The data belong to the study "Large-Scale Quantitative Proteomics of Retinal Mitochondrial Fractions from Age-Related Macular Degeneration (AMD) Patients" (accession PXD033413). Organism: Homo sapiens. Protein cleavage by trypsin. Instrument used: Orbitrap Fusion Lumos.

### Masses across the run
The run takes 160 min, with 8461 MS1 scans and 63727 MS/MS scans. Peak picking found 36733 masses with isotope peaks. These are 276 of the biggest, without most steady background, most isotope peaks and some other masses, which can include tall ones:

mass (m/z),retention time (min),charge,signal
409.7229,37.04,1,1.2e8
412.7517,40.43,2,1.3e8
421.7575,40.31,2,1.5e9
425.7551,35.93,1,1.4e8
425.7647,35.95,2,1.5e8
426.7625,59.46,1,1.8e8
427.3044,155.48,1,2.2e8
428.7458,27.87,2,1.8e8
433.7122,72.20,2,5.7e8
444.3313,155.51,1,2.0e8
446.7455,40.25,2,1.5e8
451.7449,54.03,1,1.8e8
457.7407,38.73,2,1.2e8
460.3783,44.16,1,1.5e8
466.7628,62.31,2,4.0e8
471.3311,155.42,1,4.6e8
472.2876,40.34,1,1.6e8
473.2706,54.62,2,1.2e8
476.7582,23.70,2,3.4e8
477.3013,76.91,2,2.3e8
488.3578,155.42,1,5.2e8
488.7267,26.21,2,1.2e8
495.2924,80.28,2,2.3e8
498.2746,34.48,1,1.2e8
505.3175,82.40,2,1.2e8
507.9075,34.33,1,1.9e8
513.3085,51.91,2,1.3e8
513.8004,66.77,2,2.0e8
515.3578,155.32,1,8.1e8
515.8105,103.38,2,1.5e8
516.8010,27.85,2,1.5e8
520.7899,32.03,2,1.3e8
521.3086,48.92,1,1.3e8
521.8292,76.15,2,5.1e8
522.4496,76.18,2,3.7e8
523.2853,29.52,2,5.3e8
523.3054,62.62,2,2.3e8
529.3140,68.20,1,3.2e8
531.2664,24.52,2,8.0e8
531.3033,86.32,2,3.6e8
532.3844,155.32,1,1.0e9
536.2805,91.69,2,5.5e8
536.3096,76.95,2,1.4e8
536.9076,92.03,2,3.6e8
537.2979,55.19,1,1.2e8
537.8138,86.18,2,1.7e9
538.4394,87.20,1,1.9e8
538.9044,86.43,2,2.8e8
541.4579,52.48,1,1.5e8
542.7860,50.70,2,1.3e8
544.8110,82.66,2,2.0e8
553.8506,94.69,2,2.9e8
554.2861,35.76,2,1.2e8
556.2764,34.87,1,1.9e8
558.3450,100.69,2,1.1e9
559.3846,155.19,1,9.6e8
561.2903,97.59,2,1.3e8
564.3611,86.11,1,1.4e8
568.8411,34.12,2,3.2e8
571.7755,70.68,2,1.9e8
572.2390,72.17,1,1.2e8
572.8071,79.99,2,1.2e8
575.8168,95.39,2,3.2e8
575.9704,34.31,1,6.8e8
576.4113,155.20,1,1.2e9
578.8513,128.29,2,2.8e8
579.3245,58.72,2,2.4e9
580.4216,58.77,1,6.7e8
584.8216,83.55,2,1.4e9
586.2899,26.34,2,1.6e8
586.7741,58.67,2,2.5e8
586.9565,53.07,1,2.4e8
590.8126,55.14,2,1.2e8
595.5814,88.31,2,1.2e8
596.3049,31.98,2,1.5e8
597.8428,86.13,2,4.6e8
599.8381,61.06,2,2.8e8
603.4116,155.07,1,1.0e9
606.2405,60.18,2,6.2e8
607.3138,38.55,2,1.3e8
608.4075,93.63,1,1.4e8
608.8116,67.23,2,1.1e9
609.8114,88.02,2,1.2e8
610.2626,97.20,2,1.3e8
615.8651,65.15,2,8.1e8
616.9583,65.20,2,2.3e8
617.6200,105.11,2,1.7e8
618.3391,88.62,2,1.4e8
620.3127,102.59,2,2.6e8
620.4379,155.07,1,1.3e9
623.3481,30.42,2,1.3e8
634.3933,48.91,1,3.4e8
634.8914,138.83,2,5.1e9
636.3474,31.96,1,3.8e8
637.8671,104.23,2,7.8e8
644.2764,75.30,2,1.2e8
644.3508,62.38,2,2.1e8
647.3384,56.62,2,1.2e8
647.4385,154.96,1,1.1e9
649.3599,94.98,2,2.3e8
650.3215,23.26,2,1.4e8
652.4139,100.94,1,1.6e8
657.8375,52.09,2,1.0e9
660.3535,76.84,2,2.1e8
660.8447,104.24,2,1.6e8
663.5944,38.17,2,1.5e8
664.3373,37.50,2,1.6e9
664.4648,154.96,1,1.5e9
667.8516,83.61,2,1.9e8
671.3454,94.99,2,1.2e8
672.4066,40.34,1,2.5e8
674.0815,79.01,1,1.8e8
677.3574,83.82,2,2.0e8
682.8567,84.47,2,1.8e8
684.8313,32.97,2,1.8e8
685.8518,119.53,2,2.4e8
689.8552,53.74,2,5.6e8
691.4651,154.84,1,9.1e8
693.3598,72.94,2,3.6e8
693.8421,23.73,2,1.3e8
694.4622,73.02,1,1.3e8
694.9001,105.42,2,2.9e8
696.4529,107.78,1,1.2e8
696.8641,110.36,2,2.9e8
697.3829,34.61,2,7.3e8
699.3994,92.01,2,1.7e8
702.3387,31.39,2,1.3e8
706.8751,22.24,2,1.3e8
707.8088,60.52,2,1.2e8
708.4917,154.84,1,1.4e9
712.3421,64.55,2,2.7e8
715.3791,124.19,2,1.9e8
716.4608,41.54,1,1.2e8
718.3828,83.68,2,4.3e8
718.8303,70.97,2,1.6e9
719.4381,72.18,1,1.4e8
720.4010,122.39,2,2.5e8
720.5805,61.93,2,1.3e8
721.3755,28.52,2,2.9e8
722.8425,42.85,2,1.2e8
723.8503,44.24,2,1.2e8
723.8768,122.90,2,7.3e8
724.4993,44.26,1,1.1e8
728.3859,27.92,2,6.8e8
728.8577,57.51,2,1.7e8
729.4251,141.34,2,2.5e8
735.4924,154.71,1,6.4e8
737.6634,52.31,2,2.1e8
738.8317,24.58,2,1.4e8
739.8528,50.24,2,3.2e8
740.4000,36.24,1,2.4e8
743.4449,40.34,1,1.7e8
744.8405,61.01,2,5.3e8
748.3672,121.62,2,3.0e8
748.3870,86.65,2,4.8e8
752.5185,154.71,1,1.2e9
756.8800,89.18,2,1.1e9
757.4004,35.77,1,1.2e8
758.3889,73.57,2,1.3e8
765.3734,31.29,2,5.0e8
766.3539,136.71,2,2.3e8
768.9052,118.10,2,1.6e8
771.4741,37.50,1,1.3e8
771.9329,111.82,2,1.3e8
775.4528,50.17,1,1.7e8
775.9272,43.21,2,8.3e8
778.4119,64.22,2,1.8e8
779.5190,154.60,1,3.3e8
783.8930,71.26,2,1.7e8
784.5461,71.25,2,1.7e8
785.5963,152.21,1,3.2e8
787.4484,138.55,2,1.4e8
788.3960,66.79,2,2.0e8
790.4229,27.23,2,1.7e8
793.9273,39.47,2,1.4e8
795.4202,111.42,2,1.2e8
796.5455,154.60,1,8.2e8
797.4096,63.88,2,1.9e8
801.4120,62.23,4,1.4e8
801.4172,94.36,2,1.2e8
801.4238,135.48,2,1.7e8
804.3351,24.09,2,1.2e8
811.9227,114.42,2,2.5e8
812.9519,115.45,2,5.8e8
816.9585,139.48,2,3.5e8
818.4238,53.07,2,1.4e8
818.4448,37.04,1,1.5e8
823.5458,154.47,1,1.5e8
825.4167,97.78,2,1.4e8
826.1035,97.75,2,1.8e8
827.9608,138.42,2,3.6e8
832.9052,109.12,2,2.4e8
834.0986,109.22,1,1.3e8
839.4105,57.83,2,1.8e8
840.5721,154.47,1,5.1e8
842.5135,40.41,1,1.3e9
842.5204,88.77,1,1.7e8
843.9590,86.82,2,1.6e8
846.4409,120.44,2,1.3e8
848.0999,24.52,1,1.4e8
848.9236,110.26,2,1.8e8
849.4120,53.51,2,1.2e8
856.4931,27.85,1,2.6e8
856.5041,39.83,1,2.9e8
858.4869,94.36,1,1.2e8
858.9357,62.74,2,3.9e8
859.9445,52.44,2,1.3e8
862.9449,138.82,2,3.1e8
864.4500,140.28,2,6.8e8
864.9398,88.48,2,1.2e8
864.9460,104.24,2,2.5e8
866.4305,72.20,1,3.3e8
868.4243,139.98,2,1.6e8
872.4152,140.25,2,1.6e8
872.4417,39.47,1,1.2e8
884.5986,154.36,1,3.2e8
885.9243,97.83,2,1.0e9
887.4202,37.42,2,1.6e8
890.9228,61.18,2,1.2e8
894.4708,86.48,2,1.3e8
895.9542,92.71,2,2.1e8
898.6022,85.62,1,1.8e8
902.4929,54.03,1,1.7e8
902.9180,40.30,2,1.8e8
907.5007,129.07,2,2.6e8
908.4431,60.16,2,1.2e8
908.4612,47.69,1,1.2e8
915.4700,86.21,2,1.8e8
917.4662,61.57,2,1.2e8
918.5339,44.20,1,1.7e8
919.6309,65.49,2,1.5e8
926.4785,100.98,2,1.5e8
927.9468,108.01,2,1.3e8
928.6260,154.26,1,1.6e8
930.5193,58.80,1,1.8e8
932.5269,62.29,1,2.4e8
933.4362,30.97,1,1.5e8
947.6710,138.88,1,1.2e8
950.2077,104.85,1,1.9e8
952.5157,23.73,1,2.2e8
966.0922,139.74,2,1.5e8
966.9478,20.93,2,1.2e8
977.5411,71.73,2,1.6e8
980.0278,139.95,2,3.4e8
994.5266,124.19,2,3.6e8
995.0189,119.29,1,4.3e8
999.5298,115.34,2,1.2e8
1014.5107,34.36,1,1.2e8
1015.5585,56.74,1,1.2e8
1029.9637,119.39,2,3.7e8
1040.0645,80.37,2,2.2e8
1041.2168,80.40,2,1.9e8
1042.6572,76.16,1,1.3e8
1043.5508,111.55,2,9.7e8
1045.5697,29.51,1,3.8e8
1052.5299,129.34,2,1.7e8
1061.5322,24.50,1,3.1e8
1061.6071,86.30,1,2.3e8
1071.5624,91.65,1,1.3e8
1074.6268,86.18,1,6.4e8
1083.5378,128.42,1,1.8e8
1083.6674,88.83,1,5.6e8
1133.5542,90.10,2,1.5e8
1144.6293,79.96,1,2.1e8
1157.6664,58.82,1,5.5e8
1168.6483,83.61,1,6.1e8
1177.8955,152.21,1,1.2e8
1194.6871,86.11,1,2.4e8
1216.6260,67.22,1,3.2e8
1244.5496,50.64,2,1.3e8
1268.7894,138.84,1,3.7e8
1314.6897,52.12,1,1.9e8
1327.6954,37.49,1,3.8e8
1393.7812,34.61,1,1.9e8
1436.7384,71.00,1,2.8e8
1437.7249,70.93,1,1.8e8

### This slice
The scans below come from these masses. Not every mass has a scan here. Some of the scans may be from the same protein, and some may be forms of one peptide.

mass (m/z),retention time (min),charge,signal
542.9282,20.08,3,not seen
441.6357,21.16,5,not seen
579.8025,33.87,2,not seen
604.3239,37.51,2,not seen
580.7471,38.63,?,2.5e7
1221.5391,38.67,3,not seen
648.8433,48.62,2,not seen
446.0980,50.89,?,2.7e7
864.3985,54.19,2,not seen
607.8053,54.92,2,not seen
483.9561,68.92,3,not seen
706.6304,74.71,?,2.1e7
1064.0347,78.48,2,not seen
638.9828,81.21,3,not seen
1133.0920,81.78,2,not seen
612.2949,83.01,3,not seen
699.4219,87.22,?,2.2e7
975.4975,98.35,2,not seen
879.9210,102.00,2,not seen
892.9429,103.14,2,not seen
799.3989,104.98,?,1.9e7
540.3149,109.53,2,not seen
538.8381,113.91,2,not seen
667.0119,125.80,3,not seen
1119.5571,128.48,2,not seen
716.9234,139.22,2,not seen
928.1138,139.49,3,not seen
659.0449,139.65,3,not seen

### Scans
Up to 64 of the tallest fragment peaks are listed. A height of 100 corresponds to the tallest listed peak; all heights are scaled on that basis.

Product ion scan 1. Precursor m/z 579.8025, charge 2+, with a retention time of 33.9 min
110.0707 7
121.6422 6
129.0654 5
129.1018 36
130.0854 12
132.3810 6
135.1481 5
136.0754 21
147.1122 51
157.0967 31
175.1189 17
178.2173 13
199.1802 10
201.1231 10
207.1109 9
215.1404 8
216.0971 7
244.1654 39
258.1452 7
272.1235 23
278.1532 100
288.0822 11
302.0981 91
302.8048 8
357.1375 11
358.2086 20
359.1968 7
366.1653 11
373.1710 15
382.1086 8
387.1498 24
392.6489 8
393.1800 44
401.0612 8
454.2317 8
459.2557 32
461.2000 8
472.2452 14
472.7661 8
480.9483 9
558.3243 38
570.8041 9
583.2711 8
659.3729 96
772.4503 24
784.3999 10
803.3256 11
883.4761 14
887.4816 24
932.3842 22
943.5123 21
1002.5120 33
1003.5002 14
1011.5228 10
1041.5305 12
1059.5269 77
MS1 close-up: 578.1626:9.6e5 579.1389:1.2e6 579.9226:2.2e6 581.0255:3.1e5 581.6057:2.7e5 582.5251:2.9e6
Assignment: VGDDLTVTNPK
Reliability: 99%
Fragment matches: 129.1018 a(2) | 130.0854 y(1)-NH3 | 147.1122 y(1) | 157.0967 b(2) | 201.1231 TV internal | 215.1404 LT internal | 216.0971 TN internal | 244.1654 y(2) | 272.1235 b(3) | 288.0822 GDD internal | 358.2086 y(3) | 387.1498 b(4) | 459.2557 y(4) | 558.3243 y(5) | 583.2711 b(6)-H2O | 659.3729 y(6) | 772.4503 y(7) | 887.4816 y(8) | 1002.5120 y(9) | 1059.5269 y(10)

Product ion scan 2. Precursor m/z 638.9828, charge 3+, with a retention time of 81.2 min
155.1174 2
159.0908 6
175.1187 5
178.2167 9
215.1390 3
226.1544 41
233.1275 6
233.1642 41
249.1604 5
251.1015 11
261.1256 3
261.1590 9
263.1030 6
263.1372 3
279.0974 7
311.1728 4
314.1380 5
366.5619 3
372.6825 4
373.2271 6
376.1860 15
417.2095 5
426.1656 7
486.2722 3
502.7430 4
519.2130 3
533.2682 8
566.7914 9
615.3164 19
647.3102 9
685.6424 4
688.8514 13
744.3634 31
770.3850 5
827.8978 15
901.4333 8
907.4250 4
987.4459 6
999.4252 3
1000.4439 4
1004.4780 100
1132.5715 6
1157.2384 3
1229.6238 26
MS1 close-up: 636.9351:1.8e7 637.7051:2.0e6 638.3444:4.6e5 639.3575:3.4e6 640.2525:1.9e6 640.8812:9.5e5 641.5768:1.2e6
Assignment: LFDYFPKPYPNSEAAR
Reliability: 99%
Fragment matches: 175.1187 y(1) | 226.1544 PK internal | 233.1642 a(2) | 251.1015 DY-CO internal | 261.1590 b(2) | 263.1030 FD internal | 279.0974 DY internal | 372.6825 y(7)(2+) | 376.1860 b(3) | 426.1656 FDY internal | 486.2722 PKPY internal | 502.7430 y(9)(2+) | 533.2682 y(5) | 566.7914 y(10)(2+) | 615.3164 y(11)(2+) | 647.3102 y(6) | 688.8514 y(12)(2+) | 744.3634 y(7) | 770.3850 y(13)(2+) | 827.8978 y(14)(2+) | 901.4333 y(15)(2+) | 907.4250 y(8) | 987.4459 y(9)-NH3 | 1004.4780 y(9) | 1132.5715 y(10) | 1229.6238 y(11)

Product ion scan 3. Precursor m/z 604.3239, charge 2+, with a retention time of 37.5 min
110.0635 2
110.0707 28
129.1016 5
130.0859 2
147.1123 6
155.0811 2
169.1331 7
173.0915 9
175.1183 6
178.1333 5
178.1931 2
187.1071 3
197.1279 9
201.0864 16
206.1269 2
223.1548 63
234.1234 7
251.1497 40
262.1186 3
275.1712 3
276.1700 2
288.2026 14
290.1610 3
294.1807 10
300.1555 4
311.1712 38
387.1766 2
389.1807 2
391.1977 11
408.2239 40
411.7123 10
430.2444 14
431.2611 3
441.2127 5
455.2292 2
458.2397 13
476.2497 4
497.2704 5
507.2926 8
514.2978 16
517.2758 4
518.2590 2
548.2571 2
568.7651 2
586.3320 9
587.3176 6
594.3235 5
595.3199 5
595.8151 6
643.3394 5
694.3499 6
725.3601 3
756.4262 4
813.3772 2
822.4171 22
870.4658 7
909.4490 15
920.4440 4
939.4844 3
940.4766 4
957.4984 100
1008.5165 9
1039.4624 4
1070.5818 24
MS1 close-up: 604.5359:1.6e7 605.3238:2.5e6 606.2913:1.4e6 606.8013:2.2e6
Assignment: HISNLEPELR
Reliability: 99%
Fragment matches: 110.0707 imm(H) | 175.1183 y(1) | 223.1548 a(2) | 251.1497 b(2) | 288.2026 y(2) | 497.2704 y(4)-NH3 | 514.2978 y(4) | 595.3199 precursor-H2O(2+) | 595.8151 precursor-NH3(2+) | 643.3394 y(5) | 694.3499 b(6) | 756.4262 y(6) | 870.4658 y(7) | 920.4440 b(8) | 939.4844 y(8)-H2O | 940.4766 y(8)-NH3 | 957.4984 y(8) | 1070.5818 y(9)

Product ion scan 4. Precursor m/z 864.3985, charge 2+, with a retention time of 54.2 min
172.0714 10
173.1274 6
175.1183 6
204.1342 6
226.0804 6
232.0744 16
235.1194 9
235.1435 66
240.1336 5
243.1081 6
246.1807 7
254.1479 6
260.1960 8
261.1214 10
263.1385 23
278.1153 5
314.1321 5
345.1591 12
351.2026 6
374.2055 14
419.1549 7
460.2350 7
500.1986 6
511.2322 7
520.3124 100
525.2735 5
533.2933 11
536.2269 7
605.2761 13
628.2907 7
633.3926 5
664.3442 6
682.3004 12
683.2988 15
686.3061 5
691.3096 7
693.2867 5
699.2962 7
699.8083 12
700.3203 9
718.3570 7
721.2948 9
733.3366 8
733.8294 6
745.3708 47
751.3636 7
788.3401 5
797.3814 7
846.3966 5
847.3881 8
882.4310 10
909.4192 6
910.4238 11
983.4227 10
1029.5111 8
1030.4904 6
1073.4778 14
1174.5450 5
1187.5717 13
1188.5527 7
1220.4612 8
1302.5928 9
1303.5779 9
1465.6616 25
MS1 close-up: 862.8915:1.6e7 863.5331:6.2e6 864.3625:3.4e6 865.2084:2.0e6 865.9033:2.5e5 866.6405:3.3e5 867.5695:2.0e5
Assignment: YVYDSAFHPDTGEKV
Reliability: 99%
Fragment matches: 235.1435 a(2) | 246.1807 y(2) | 263.1385 b(2) | 314.1321 PDT internal | 500.1986 PDTGE internal | 533.2933 y(5) | 628.2907 PDTGEK internal | 699.2962 b(6) | 733.3366 y(13)(2+) | 745.3708 y(7) | 882.4310 y(8) | 983.4227 b(8) | 1029.5111 y(9) | 1187.5717 y(11) | 1302.5928 y(12) | 1465.6616 y(13)

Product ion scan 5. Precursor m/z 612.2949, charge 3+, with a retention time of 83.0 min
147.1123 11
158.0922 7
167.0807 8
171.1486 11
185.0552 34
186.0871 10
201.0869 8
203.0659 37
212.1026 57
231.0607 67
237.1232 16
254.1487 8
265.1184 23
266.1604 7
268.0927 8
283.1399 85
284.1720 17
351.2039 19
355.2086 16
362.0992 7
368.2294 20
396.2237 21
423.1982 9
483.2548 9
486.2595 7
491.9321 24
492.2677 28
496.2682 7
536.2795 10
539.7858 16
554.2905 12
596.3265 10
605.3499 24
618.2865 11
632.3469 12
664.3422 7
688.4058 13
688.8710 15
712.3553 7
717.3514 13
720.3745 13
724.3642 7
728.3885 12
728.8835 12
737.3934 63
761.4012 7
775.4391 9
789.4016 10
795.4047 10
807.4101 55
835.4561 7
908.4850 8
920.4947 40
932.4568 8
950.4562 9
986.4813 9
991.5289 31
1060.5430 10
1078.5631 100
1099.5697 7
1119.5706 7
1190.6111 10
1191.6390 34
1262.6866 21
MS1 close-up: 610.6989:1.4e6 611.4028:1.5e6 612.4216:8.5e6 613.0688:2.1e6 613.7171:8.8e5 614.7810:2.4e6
Assignment: DDMPNALSALSDLHAHK
Reliability: 99%
Fragment matches: 147.1123 y(1) | 158.0922 NA-CO internal | 186.0871 NA internal | 203.0659 a(2) | 212.1026 PN internal | 231.0607 b(2) | 266.1604 y(2)-H2O | 283.1399 PNA internal | 284.1720 y(2) | 355.2086 y(3) | 362.0992 b(3) | 396.2237 PNAL internal | 483.2548 PNALS internal | 491.9321 y(14)(3+) | 492.2677 y(4) | 496.2682 y(9)(2+) | 539.7858 y(10)(2+) | 554.2905 PNALSA internal | 596.3265 y(11)(2+) | 605.3499 y(5) | 688.8710 y(13)(2+) | 720.3745 y(6) | 728.3885 y(14)-H2O(2+) | 728.8835 y(14)-NH3(2+) | 737.3934 y(14)(2+) | 789.4016 y(7)-H2O | 807.4101 y(7) | 920.4947 y(8) | 991.5289 y(9) | 1060.5430 y(10)-H2O | 1078.5631 y(10) | 1191.6390 y(11) | 1262.6866 y(12)

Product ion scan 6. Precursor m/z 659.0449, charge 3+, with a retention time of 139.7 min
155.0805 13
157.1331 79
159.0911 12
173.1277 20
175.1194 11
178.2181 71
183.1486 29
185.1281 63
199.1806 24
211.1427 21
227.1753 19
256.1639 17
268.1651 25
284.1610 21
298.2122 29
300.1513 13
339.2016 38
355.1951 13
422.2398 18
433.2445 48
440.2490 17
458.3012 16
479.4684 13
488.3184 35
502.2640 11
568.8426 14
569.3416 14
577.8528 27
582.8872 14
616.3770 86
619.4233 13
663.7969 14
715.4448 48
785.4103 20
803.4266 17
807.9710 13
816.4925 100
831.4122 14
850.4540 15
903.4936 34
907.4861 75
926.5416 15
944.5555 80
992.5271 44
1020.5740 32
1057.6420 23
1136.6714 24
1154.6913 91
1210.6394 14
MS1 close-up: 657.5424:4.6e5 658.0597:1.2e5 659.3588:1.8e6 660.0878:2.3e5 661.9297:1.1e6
Assignment: AIATTVTYPLQTVQSILR
Reliability: 99%
Fragment matches: 157.1331 a(2) | 175.1194 y(1) | 183.1486 PL-CO internal | 185.1281 b(2) | 199.1806 IL-CO internal | 211.1427 PL internal | 227.1753 IL internal | 256.1639 b(3) | 339.2016 b(4)-H2O | 440.2490 b(5)-H2O | 488.3184 y(4) | 502.2640 YPLQ internal | 568.8426 y(10)-H2O(2+) | 569.3416 y(10)-NH3(2+) | 577.8528 y(10)(2+) | 616.3770 y(5) | 715.4448 y(6) | 803.4266 b(8)-H2O | 816.4925 y(7) | 926.5416 y(8)-H2O | 944.5555 y(8) | 1057.6420 y(9) | 1136.6714 y(10)-H2O | 1154.6913 y(10)

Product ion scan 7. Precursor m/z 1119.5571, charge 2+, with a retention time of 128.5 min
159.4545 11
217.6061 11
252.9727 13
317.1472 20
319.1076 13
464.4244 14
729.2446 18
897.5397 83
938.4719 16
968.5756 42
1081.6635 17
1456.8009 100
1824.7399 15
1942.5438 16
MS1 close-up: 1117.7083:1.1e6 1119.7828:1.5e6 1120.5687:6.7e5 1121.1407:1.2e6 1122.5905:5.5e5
Assignment: TNTFC[+57.0215]GTPDYIAPEILLGQK
Reliability: 90%
Fragment matches: 317.1472 b(3) | 319.1076 C[+57.0215]GT internal | 897.5397 y(8) | 968.5756 y(9) | 1081.6635 y(10) | 1456.8009 y(13)

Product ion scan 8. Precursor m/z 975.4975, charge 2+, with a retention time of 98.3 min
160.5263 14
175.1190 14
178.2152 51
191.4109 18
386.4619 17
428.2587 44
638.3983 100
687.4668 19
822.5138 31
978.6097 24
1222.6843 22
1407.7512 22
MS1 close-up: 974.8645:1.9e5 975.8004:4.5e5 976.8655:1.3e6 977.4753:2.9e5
Assignment: IDQDAGQEDGVAIPLPGVR
Reliability: 90%
Fragment matches: 175.1190 y(1) | 428.2587 y(4) | 638.3983 y(6) | 822.5138 y(8) | 978.6097 y(10) | 1222.6843 y(12) | 1407.7512 y(14)

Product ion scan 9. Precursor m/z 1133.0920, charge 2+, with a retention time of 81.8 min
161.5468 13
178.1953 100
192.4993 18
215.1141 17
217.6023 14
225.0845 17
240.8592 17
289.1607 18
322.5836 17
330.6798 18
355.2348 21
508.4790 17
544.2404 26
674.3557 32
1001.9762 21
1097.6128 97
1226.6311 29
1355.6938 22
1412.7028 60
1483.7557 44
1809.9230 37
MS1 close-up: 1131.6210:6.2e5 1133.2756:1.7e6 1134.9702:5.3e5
Assignment: LLQTPTQAGEEPLNVGSVAAGGR
Reliability: 90%
Fragment matches: 215.1141 y(2)-NH3 | 289.1607 y(3) | 355.2348 b(3) | 674.3557 y(8) | 1097.6128 y(12) | 1226.6311 y(13) | 1355.6938 y(14) | 1412.7028 y(15) | 1483.7557 y(16) | 1809.9230 y(19)

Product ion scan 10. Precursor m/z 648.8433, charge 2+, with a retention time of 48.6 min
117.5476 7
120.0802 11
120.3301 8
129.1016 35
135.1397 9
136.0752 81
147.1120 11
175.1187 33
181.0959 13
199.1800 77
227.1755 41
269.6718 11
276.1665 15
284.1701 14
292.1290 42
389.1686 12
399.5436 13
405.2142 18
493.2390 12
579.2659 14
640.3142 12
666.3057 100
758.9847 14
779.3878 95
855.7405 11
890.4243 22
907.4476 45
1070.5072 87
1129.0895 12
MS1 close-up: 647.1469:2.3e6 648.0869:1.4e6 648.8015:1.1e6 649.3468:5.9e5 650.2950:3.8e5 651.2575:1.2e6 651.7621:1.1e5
Assignment: LIYQISSSETR
Reliability: 99%
Fragment matches: 136.0752 imm(Y) | 175.1187 y(1) | 199.1800 a(2) | 227.1755 b(2) | 276.1665 y(2) | 292.1290 YQ internal | 405.2142 IYQ internal | 666.3057 y(6) | 779.3878 y(7) | 890.4243 y(8)-NH3 | 907.4476 y(8) | 1070.5072 y(9)

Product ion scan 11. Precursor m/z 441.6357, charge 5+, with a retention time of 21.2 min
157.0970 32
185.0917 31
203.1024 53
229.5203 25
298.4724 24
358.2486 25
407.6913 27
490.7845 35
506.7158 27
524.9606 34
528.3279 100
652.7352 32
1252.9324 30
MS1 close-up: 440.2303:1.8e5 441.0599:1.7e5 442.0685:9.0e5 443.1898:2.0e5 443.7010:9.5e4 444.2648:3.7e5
Assignment: TTETAQHAQGAKPQVQPQKR
Reliability: 60%
Fragment matches: 185.0917 b(2)-H2O | 203.1024 b(2) | 490.7845 y(8)(2+) | 524.9606 y(14)(3+) | 528.3279 y(4)

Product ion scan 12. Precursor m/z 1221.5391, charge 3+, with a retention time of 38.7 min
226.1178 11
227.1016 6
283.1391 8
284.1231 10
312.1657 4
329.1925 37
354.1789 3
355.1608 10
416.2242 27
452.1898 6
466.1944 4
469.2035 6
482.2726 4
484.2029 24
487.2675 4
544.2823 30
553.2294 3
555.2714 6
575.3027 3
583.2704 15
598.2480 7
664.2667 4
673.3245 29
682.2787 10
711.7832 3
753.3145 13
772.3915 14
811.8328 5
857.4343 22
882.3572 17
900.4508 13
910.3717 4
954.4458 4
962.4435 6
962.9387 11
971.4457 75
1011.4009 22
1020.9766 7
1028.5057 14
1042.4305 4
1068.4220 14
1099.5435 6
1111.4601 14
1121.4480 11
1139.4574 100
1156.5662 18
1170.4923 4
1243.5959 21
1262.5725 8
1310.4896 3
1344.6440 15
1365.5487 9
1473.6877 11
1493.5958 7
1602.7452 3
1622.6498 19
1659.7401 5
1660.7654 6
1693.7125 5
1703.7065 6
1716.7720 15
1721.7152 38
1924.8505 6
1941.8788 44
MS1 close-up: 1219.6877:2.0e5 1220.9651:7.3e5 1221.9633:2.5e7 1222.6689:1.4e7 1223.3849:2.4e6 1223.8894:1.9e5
Assignment: GAHGETEAEEGAPEGAEVPQGGEETSGAQQVEGASPGR
Reliability: 99%
Fragment matches: 226.1178 PQ internal | 227.1016 PE internal | 283.1391 PQG internal | 284.1231 PEG internal | 312.1657 y(3)-NH3 | 329.1925 y(3) | 355.1608 EGAP internal | 416.2242 y(4) | 452.1898 b(5) | 469.2035 PQGGE internal | 484.2029 PEGAE internal | 544.2823 y(6) | 553.2294 b(6) | 583.2704 PEGAEV internal | 598.2480 PQGGEE internal | 664.2667 b(7)-H2O | 673.3245 y(7) | 682.2787 b(7) | 711.7832 b(15)(2+) | 753.3145 b(8) | 772.3915 y(8) | 811.8328 b(17)(2+) | 882.3572 b(9) | 900.4508 y(9) | 962.4435 y(20)-H2O(2+) | 962.9387 y(20)-NH3(2+) | 971.4457 y(20)(2+) | 1011.4009 b(10) | 1020.9766 y(21)(2+) | 1028.5057 y(10) | 1068.4220 b(11) | 1099.5435 y(11) | 1111.4601 a(12) | 1121.4480 b(12)-H2O | 1139.4574 b(12) | 1156.5662 y(12) | 1243.5959 y(13) | 1262.5725 y(26)(2+) | 1344.6440 y(14) | 1365.5487 b(14) | 1473.6877 y(15) | 1493.5958 b(16) | 1602.7452 y(16) | 1622.6498 b(17) | 1659.7401 y(17) | 1703.7065 b(18)-H2O | 1716.7720 y(18) | 1721.7152 b(18) | 1924.8505 y(20)-NH3 | 1941.8788 y(20)

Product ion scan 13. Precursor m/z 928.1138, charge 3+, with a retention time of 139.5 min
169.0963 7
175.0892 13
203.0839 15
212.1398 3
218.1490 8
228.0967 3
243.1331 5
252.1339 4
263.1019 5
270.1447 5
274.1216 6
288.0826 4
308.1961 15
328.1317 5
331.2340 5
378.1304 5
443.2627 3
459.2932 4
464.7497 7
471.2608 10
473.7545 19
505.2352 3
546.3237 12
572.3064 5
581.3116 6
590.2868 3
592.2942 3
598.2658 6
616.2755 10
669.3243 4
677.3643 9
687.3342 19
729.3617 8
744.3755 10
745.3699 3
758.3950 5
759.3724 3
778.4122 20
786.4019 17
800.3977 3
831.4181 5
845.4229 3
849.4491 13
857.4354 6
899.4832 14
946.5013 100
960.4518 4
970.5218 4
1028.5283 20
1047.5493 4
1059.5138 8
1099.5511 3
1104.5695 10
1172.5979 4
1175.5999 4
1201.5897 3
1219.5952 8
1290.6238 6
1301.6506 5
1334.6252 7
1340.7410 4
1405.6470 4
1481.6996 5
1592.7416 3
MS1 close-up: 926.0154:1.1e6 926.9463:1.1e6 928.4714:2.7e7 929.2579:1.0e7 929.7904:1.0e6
Assignment: AMAPPIYTDVLEFDDGTPATMSQIAK
Reliability: 99%
Fragment matches: 169.0963 AP internal | 175.0892 a(2) | 203.0839 b(2) | 218.1490 y(2) | 243.1331 LE internal | 252.1339 TPA-H2O internal | 263.1019 FD internal | 270.1447 TPA internal | 274.1216 b(3) | 288.0826 DDG internal | 308.1961 PPI internal | 331.2340 y(3) | 378.1304 FDD internal | 459.2932 y(4) | 464.7497 y(9)-H2O(2+) | 471.2608 PPIY internal | 473.7545 y(9)(2+) | 546.3237 y(5) | 572.3064 PPIYT internal | 581.3116 b(6) | 616.2755 PATMSQ internal | 677.3643 y(6) | 687.3342 PPIYTD internal | 744.3755 b(7) | 778.4122 y(7) | 845.4229 b(8) | 849.4491 y(8) | 946.5013 y(9) | 960.4518 b(9) | 1047.5493 y(10) | 1059.5138 b(10) | 1104.5695 y(11) | 1172.5979 b(11) | 1201.5897 y(12)-H2O | 1219.5952 y(12) | 1290.6238 y(24)(2+) | 1301.6506 b(12) | 1334.6252 y(13) | 1481.6996 y(14)

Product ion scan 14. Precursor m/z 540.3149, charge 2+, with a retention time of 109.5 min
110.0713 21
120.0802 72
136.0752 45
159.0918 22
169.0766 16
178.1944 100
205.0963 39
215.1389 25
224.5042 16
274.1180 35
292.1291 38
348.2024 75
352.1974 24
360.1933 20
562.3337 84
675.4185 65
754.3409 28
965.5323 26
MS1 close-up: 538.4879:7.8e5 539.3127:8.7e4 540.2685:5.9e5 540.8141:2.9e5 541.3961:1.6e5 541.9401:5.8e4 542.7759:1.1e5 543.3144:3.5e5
Assignment: FGSLLPIHPV
Reliability: 99%
Fragment matches: 110.0713 imm(H) | 120.0802 imm(F) | 205.0963 b(2) | 215.1389 y(2) | 274.1180 b(3)-H2O | 292.1291 b(3) | 348.2024 PIH internal | 352.1974 y(3) | 562.3337 y(5) | 675.4185 y(6)

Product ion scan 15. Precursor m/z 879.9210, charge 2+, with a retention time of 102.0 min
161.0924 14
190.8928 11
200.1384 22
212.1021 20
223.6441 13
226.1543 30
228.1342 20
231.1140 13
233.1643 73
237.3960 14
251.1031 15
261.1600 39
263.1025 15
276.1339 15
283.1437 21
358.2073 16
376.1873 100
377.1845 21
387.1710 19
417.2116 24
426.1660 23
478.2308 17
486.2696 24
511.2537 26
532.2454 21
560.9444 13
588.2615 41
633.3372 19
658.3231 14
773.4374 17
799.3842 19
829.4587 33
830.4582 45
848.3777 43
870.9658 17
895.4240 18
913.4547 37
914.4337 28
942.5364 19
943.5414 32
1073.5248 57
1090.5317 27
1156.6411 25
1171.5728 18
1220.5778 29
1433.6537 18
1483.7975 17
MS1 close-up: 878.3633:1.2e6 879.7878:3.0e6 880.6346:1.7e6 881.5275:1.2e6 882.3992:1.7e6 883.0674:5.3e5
Against scan 2, the neutral mass is about 156.10 Da lighter. Shared peaks include scan 2's b(2) and b(3). Moved by the same mass: scan 2's y(7) to 588.2615 (y(6) here), y(9) to 848.3777 (y(8) here), y(11) to 1073.5248 (y(10) here).
Assignment: LFDYFPKPYPNSEAA
Reliability: 99%
Fragment matches: 161.0924 y(2) | 233.1643 a(2) | 261.1600 b(2) | 376.1873 b(3) | 426.1660 FDY internal | 486.2696 PKPY internal | 588.2615 y(6) | 848.3777 y(8) | 1073.5248 y(10) | 1171.5728 b(9) | 1220.5778 y(11)

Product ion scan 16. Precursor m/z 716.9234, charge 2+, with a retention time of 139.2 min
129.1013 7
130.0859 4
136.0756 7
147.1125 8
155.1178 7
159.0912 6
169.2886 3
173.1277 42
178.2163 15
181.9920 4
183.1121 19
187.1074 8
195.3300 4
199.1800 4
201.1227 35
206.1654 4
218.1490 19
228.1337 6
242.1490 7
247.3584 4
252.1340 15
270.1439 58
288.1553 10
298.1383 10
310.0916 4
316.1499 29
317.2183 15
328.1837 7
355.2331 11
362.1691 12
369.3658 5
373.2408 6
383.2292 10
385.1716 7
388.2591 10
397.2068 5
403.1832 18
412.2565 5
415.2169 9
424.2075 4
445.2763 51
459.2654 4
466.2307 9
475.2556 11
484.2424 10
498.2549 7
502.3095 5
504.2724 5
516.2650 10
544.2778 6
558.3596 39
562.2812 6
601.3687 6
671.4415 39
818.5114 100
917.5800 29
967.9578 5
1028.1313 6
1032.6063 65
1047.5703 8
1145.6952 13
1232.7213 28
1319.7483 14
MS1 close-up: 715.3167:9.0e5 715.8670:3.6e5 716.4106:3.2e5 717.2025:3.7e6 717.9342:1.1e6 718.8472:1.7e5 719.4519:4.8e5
Assignment: LSSLDVFIIGAVAK
Reliability: 99%
Fragment matches: 129.1013 y(1)-H2O | 130.0859 y(1)-NH3 | 147.1125 y(1) | 173.1277 a(2) | 183.1121 b(2)-H2O | 201.1227 b(2) | 218.1490 y(2) | 228.1337 GAV internal | 242.1490 IGA internal | 270.1439 b(3)-H2O | 288.1553 b(3) | 298.1383 SLD-H2O internal | 316.1499 SLD internal | 317.2183 y(3) | 328.1837 LDV internal | 355.2331 IIGA internal | 362.1691 DVF internal | 383.2292 b(4)-H2O | 403.1832 SSLD internal | 415.2169 SLDV internal | 445.2763 y(5) | 475.2556 LDVF internal | 498.2549 b(5)-H2O | 516.2650 b(5) | 558.3596 y(6) | 671.4415 y(7) | 818.5114 y(8) | 917.5800 y(9) | 1032.6063 y(10) | 1145.6952 y(11) | 1232.7213 y(12) | 1319.7483 y(13)

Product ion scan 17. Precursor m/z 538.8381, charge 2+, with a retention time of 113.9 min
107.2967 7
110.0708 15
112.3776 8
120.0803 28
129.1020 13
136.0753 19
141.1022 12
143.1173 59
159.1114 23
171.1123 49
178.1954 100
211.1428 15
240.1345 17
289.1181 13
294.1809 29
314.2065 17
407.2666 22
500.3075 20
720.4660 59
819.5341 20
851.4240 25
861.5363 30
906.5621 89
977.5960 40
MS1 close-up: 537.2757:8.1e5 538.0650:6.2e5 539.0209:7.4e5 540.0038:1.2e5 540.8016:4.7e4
Assignment: VASVSLLIFK
Reliability: 99%
Fragment matches: 120.0803 imm(F) | 129.1020 y(1)-H2O | 143.1173 a(2) | 171.1123 b(2) | 240.1345 b(3)-H2O | 294.1809 y(2) | 314.2065 SLL internal | 407.2666 y(3) | 720.4660 y(6) | 819.5341 y(7) | 906.5621 y(8) | 977.5960 y(9)

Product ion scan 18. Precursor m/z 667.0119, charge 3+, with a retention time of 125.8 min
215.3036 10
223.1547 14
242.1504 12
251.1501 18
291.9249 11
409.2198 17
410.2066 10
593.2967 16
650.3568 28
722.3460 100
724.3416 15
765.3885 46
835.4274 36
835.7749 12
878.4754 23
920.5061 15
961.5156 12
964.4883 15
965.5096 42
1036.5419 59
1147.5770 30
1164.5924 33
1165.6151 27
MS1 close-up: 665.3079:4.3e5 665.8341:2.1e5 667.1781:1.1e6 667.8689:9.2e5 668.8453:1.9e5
Assignment: HIVENEIQASIDQIFSR
Reliability: 99%
Fragment matches: 223.1547 a(2) | 242.1504 IQ internal | 251.1501 b(2) | 409.2198 y(3) | 593.2967 b(5) | 650.3568 y(5) | 722.3460 b(6) | 765.3885 y(6) | 835.4274 b(7) | 878.4754 y(7) | 965.5096 y(8) | 1036.5419 y(9) | 1147.5770 y(10)-NH3 | 1164.5924 y(10)

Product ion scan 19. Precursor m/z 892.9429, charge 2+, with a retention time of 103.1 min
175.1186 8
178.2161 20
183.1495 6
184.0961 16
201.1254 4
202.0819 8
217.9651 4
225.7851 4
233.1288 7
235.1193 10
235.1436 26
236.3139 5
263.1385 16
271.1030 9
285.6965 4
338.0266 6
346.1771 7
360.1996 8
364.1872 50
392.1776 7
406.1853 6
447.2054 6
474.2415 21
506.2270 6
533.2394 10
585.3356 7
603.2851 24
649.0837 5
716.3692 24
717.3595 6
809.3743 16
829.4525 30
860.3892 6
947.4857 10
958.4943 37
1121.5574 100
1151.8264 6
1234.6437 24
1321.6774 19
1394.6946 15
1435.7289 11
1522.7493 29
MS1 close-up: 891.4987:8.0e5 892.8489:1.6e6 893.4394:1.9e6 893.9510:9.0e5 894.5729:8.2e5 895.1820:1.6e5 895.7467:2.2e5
Assignment: VYSNSIYELLENGQR
Reliability: 99%
Fragment matches: 175.1186 y(1) | 201.1254 SI internal | 202.0819 SN internal | 235.1436 a(2) | 263.1385 b(2) | 346.1771 SIY-H2O internal | 360.1996 y(3) | 364.1872 SIY internal | 474.2415 y(4) | 533.2394 b(5)-H2O | 603.2851 y(5) | 716.3692 y(6) | 829.4525 y(7) | 958.4943 y(8) | 1121.5574 y(9) | 1234.6437 y(10) | 1321.6774 y(11) | 1435.7289 y(12) | 1522.7493 y(13)

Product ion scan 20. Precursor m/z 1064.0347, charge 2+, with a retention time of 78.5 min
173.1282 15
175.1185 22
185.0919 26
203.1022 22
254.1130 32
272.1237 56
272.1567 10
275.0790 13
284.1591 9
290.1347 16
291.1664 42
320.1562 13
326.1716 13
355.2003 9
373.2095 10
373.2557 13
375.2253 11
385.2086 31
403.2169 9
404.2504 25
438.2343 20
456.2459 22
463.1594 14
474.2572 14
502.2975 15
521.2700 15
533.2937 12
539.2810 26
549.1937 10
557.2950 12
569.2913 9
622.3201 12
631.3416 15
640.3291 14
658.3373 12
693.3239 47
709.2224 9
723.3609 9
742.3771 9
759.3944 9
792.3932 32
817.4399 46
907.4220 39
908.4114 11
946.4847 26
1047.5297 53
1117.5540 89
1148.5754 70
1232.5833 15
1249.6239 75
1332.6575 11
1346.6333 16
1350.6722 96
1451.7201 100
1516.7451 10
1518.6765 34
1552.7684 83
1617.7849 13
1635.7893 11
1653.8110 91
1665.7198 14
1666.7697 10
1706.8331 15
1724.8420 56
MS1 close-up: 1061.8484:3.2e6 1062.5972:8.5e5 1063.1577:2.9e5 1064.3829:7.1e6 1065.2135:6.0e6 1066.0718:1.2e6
Assignment: TTSIATTTTTTTESVEEVVR
Reliability: 99%
Fragment matches: 175.1185 y(1) | 185.0919 b(2)-H2O | 203.1022 b(2) | 272.1237 b(3)-H2O | 290.1347 b(3) | 373.2095 TSIA internal | 373.2557 y(3) | 375.2253 a(4) | 385.2086 b(4)-H2O | 403.2169 b(4) | 456.2459 b(5)-H2O | 474.2572 b(5) | 502.2975 y(4) | 557.2950 b(6)-H2O | 631.3416 y(5) | 658.3373 b(7)-H2O | 759.3944 b(8)-H2O | 817.4399 y(7) | 946.4847 y(8) | 1047.5297 y(9) | 1148.5754 y(10) | 1249.6239 y(11) | 1332.6575 y(12)-H2O | 1350.6722 y(12) | 1451.7201 y(13) | 1552.7684 y(14) | 1653.8110 y(15) | 1706.8331 y(16)-H2O | 1724.8420 y(16)
Likely co-fragmented peptide: STNC[+57.0215]FGDNDPIDVC[+57.0215]EIGSK (2+, m/z 1064.45): 291.1664 y(3) | 404.2504 y(4) | 463.1594 b(4) | 533.2937 y(5) | 693.3239 y(6) | 792.3932 y(7) | 907.4220 y(8) | 1117.5540 y(10) | 1232.5833 y(11) | 1518.6765 y(14)

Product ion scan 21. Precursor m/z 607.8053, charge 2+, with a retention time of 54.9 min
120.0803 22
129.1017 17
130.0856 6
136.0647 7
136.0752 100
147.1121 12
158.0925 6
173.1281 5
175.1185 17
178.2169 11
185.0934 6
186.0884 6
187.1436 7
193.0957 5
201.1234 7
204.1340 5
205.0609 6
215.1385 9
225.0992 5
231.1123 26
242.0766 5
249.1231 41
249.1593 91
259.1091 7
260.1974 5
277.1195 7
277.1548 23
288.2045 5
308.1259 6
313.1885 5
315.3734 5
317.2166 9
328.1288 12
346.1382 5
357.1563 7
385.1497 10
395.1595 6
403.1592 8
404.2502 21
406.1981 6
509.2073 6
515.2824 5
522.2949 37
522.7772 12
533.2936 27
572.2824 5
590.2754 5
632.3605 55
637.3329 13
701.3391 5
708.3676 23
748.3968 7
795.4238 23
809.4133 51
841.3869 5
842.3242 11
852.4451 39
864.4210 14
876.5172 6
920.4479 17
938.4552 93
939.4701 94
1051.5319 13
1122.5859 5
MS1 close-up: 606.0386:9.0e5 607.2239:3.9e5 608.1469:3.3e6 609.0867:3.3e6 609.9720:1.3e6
Assignment: YLETADYAIR
Reliability: 99%
Fragment matches: 136.0752 imm(Y) | 158.0925 y(1)-NH3 | 175.1185 y(1) | 249.1593 a(2) | 277.1548 b(2) | 288.2045 y(2) | 406.1981 b(3) | 522.2949 y(4) | 637.3329 y(5) | 708.3676 y(6) | 809.4133 y(7) | 920.4479 y(8)-H2O | 938.4552 y(8) | 1051.5319 y(9)
Likely co-fragmented peptide: EFSGYVESGLK (2+, m/z 608.30): 147.1121 y(1) | 260.1974 y(2) | 277.1195 b(2) | 317.2166 y(3) | 404.2502 y(4) | 533.2936 y(5) | 632.3605 y(6) | 795.4238 y(7) | 852.4451 y(8)

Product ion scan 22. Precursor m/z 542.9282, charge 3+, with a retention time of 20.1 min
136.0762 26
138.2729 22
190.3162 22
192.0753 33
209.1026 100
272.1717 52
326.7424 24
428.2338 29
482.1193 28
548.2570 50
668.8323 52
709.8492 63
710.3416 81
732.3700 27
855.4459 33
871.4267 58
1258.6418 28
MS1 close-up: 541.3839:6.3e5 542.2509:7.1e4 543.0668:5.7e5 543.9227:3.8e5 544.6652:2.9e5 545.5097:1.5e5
Assignment: AHPGNAAHPGSGATEPR
Reliability: 90%
Fragment matches: 209.1026 b(2) | 272.1717 y(2) | 548.2570 b(6) | 709.8492 y(15)(2+) | 871.4267 y(9)

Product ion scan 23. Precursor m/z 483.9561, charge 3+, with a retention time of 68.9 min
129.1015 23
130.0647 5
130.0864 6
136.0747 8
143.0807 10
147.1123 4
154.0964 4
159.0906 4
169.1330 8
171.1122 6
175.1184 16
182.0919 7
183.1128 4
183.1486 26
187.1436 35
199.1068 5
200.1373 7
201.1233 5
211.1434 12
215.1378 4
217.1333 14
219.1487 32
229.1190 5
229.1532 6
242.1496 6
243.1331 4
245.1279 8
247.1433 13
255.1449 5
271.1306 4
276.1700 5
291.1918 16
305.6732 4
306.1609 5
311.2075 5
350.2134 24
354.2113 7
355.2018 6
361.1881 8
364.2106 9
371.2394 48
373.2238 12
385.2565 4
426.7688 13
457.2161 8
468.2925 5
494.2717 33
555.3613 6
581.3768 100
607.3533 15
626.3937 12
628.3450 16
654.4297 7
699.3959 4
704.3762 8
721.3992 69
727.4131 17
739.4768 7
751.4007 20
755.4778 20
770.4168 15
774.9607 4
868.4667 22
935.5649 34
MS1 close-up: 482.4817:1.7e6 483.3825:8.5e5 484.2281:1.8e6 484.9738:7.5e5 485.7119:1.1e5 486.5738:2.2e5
Assignment: AAPFKPSAVPLPVR
Reliability: 99%
Fragment matches: 143.0807 b(2) | 175.1184 y(1) | 291.1918 y(5)(2+) | 354.2113 y(3)-NH3 | 371.2394 y(3) | 373.2238 PFK internal | 581.3768 y(5) | 628.3450 PFKPSA internal | 770.4168 b(8) | 935.5649 y(9)

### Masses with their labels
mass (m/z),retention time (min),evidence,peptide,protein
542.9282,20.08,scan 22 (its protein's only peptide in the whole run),AHPGNAAHPGSGATEPR,CCDC107 (rests on one peptide)
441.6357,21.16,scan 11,TTETAQHAQGAKPQVQPQKR (uncertain),"FECH, if the peptide is right"
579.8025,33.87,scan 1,VGDDLTVTNPK,ENO1 (or a close relative)
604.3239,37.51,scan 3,HISNLEPELR,SFXN3
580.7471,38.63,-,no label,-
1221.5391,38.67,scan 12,GAHGETEAEEGAPEGAEVPQGGEETSGAQQVEGASPGR,CLIC6
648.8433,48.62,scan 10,LIYQISSSETR,SQLE
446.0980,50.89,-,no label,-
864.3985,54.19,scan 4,YVYDSAFHPDTGEKV,SFXN3
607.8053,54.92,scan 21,YLETADYAIR,AP2A1
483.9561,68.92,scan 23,AAPFKPSAVPLPVR,MRPS35
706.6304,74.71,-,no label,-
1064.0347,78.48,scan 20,TTSIATTTTTTTESVEEVVR,APP
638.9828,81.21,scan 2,LFDYFPKPYPNSEAAR,CYC1
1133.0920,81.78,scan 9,LLQTPTQAGEEPLNVGSVAAGGR,HARS2
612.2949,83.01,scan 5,DDMPNALSALSDLHAHK,HBA1 (or a close relative)
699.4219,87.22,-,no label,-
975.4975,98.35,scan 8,IDQDAGQEDGVAIPLPGVR,PWP2
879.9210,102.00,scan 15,LFDYFPKPYPNSEAA,CYC1
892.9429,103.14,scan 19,VYSNSIYELLENGQR,STING1
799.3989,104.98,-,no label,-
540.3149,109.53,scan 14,FGSLLPIHPV,PTPA
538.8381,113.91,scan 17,VASVSLLIFK,MECR
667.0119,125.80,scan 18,HIVENEIQASIDQIFSR,GOSR2
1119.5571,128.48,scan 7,TNTFC[+57.0215]GTPDYIAPEILLGQK,PRKCQ
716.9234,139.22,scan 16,LSSLDVFIIGAVAK,SLC25A17
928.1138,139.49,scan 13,AMAPPIYTDVLEFDDGTPATMSQIAK,CYC1
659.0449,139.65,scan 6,AIATTVTYPLQTVQSILR,SLC25A17

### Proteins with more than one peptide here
- Scans 2, 13 and 15: 3 peptides of Cytochrome c1, heme protein, mitochondrial (CYC1, P08574). These scans cover residues 171-186 and 243-268 of its 325 residues.
- Scans 3 and 4: 2 peptides of Sideroflexin-3 (SFXN3, Q9BWM7). These scans cover residues 72-86 and 293-302 of its 321 residues.
- Scans 6 and 16: 2 peptides of Peroxisomal membrane protein PMP34 (SLC25A17, O43808). These scans cover residues 200-231 of its 307 residues.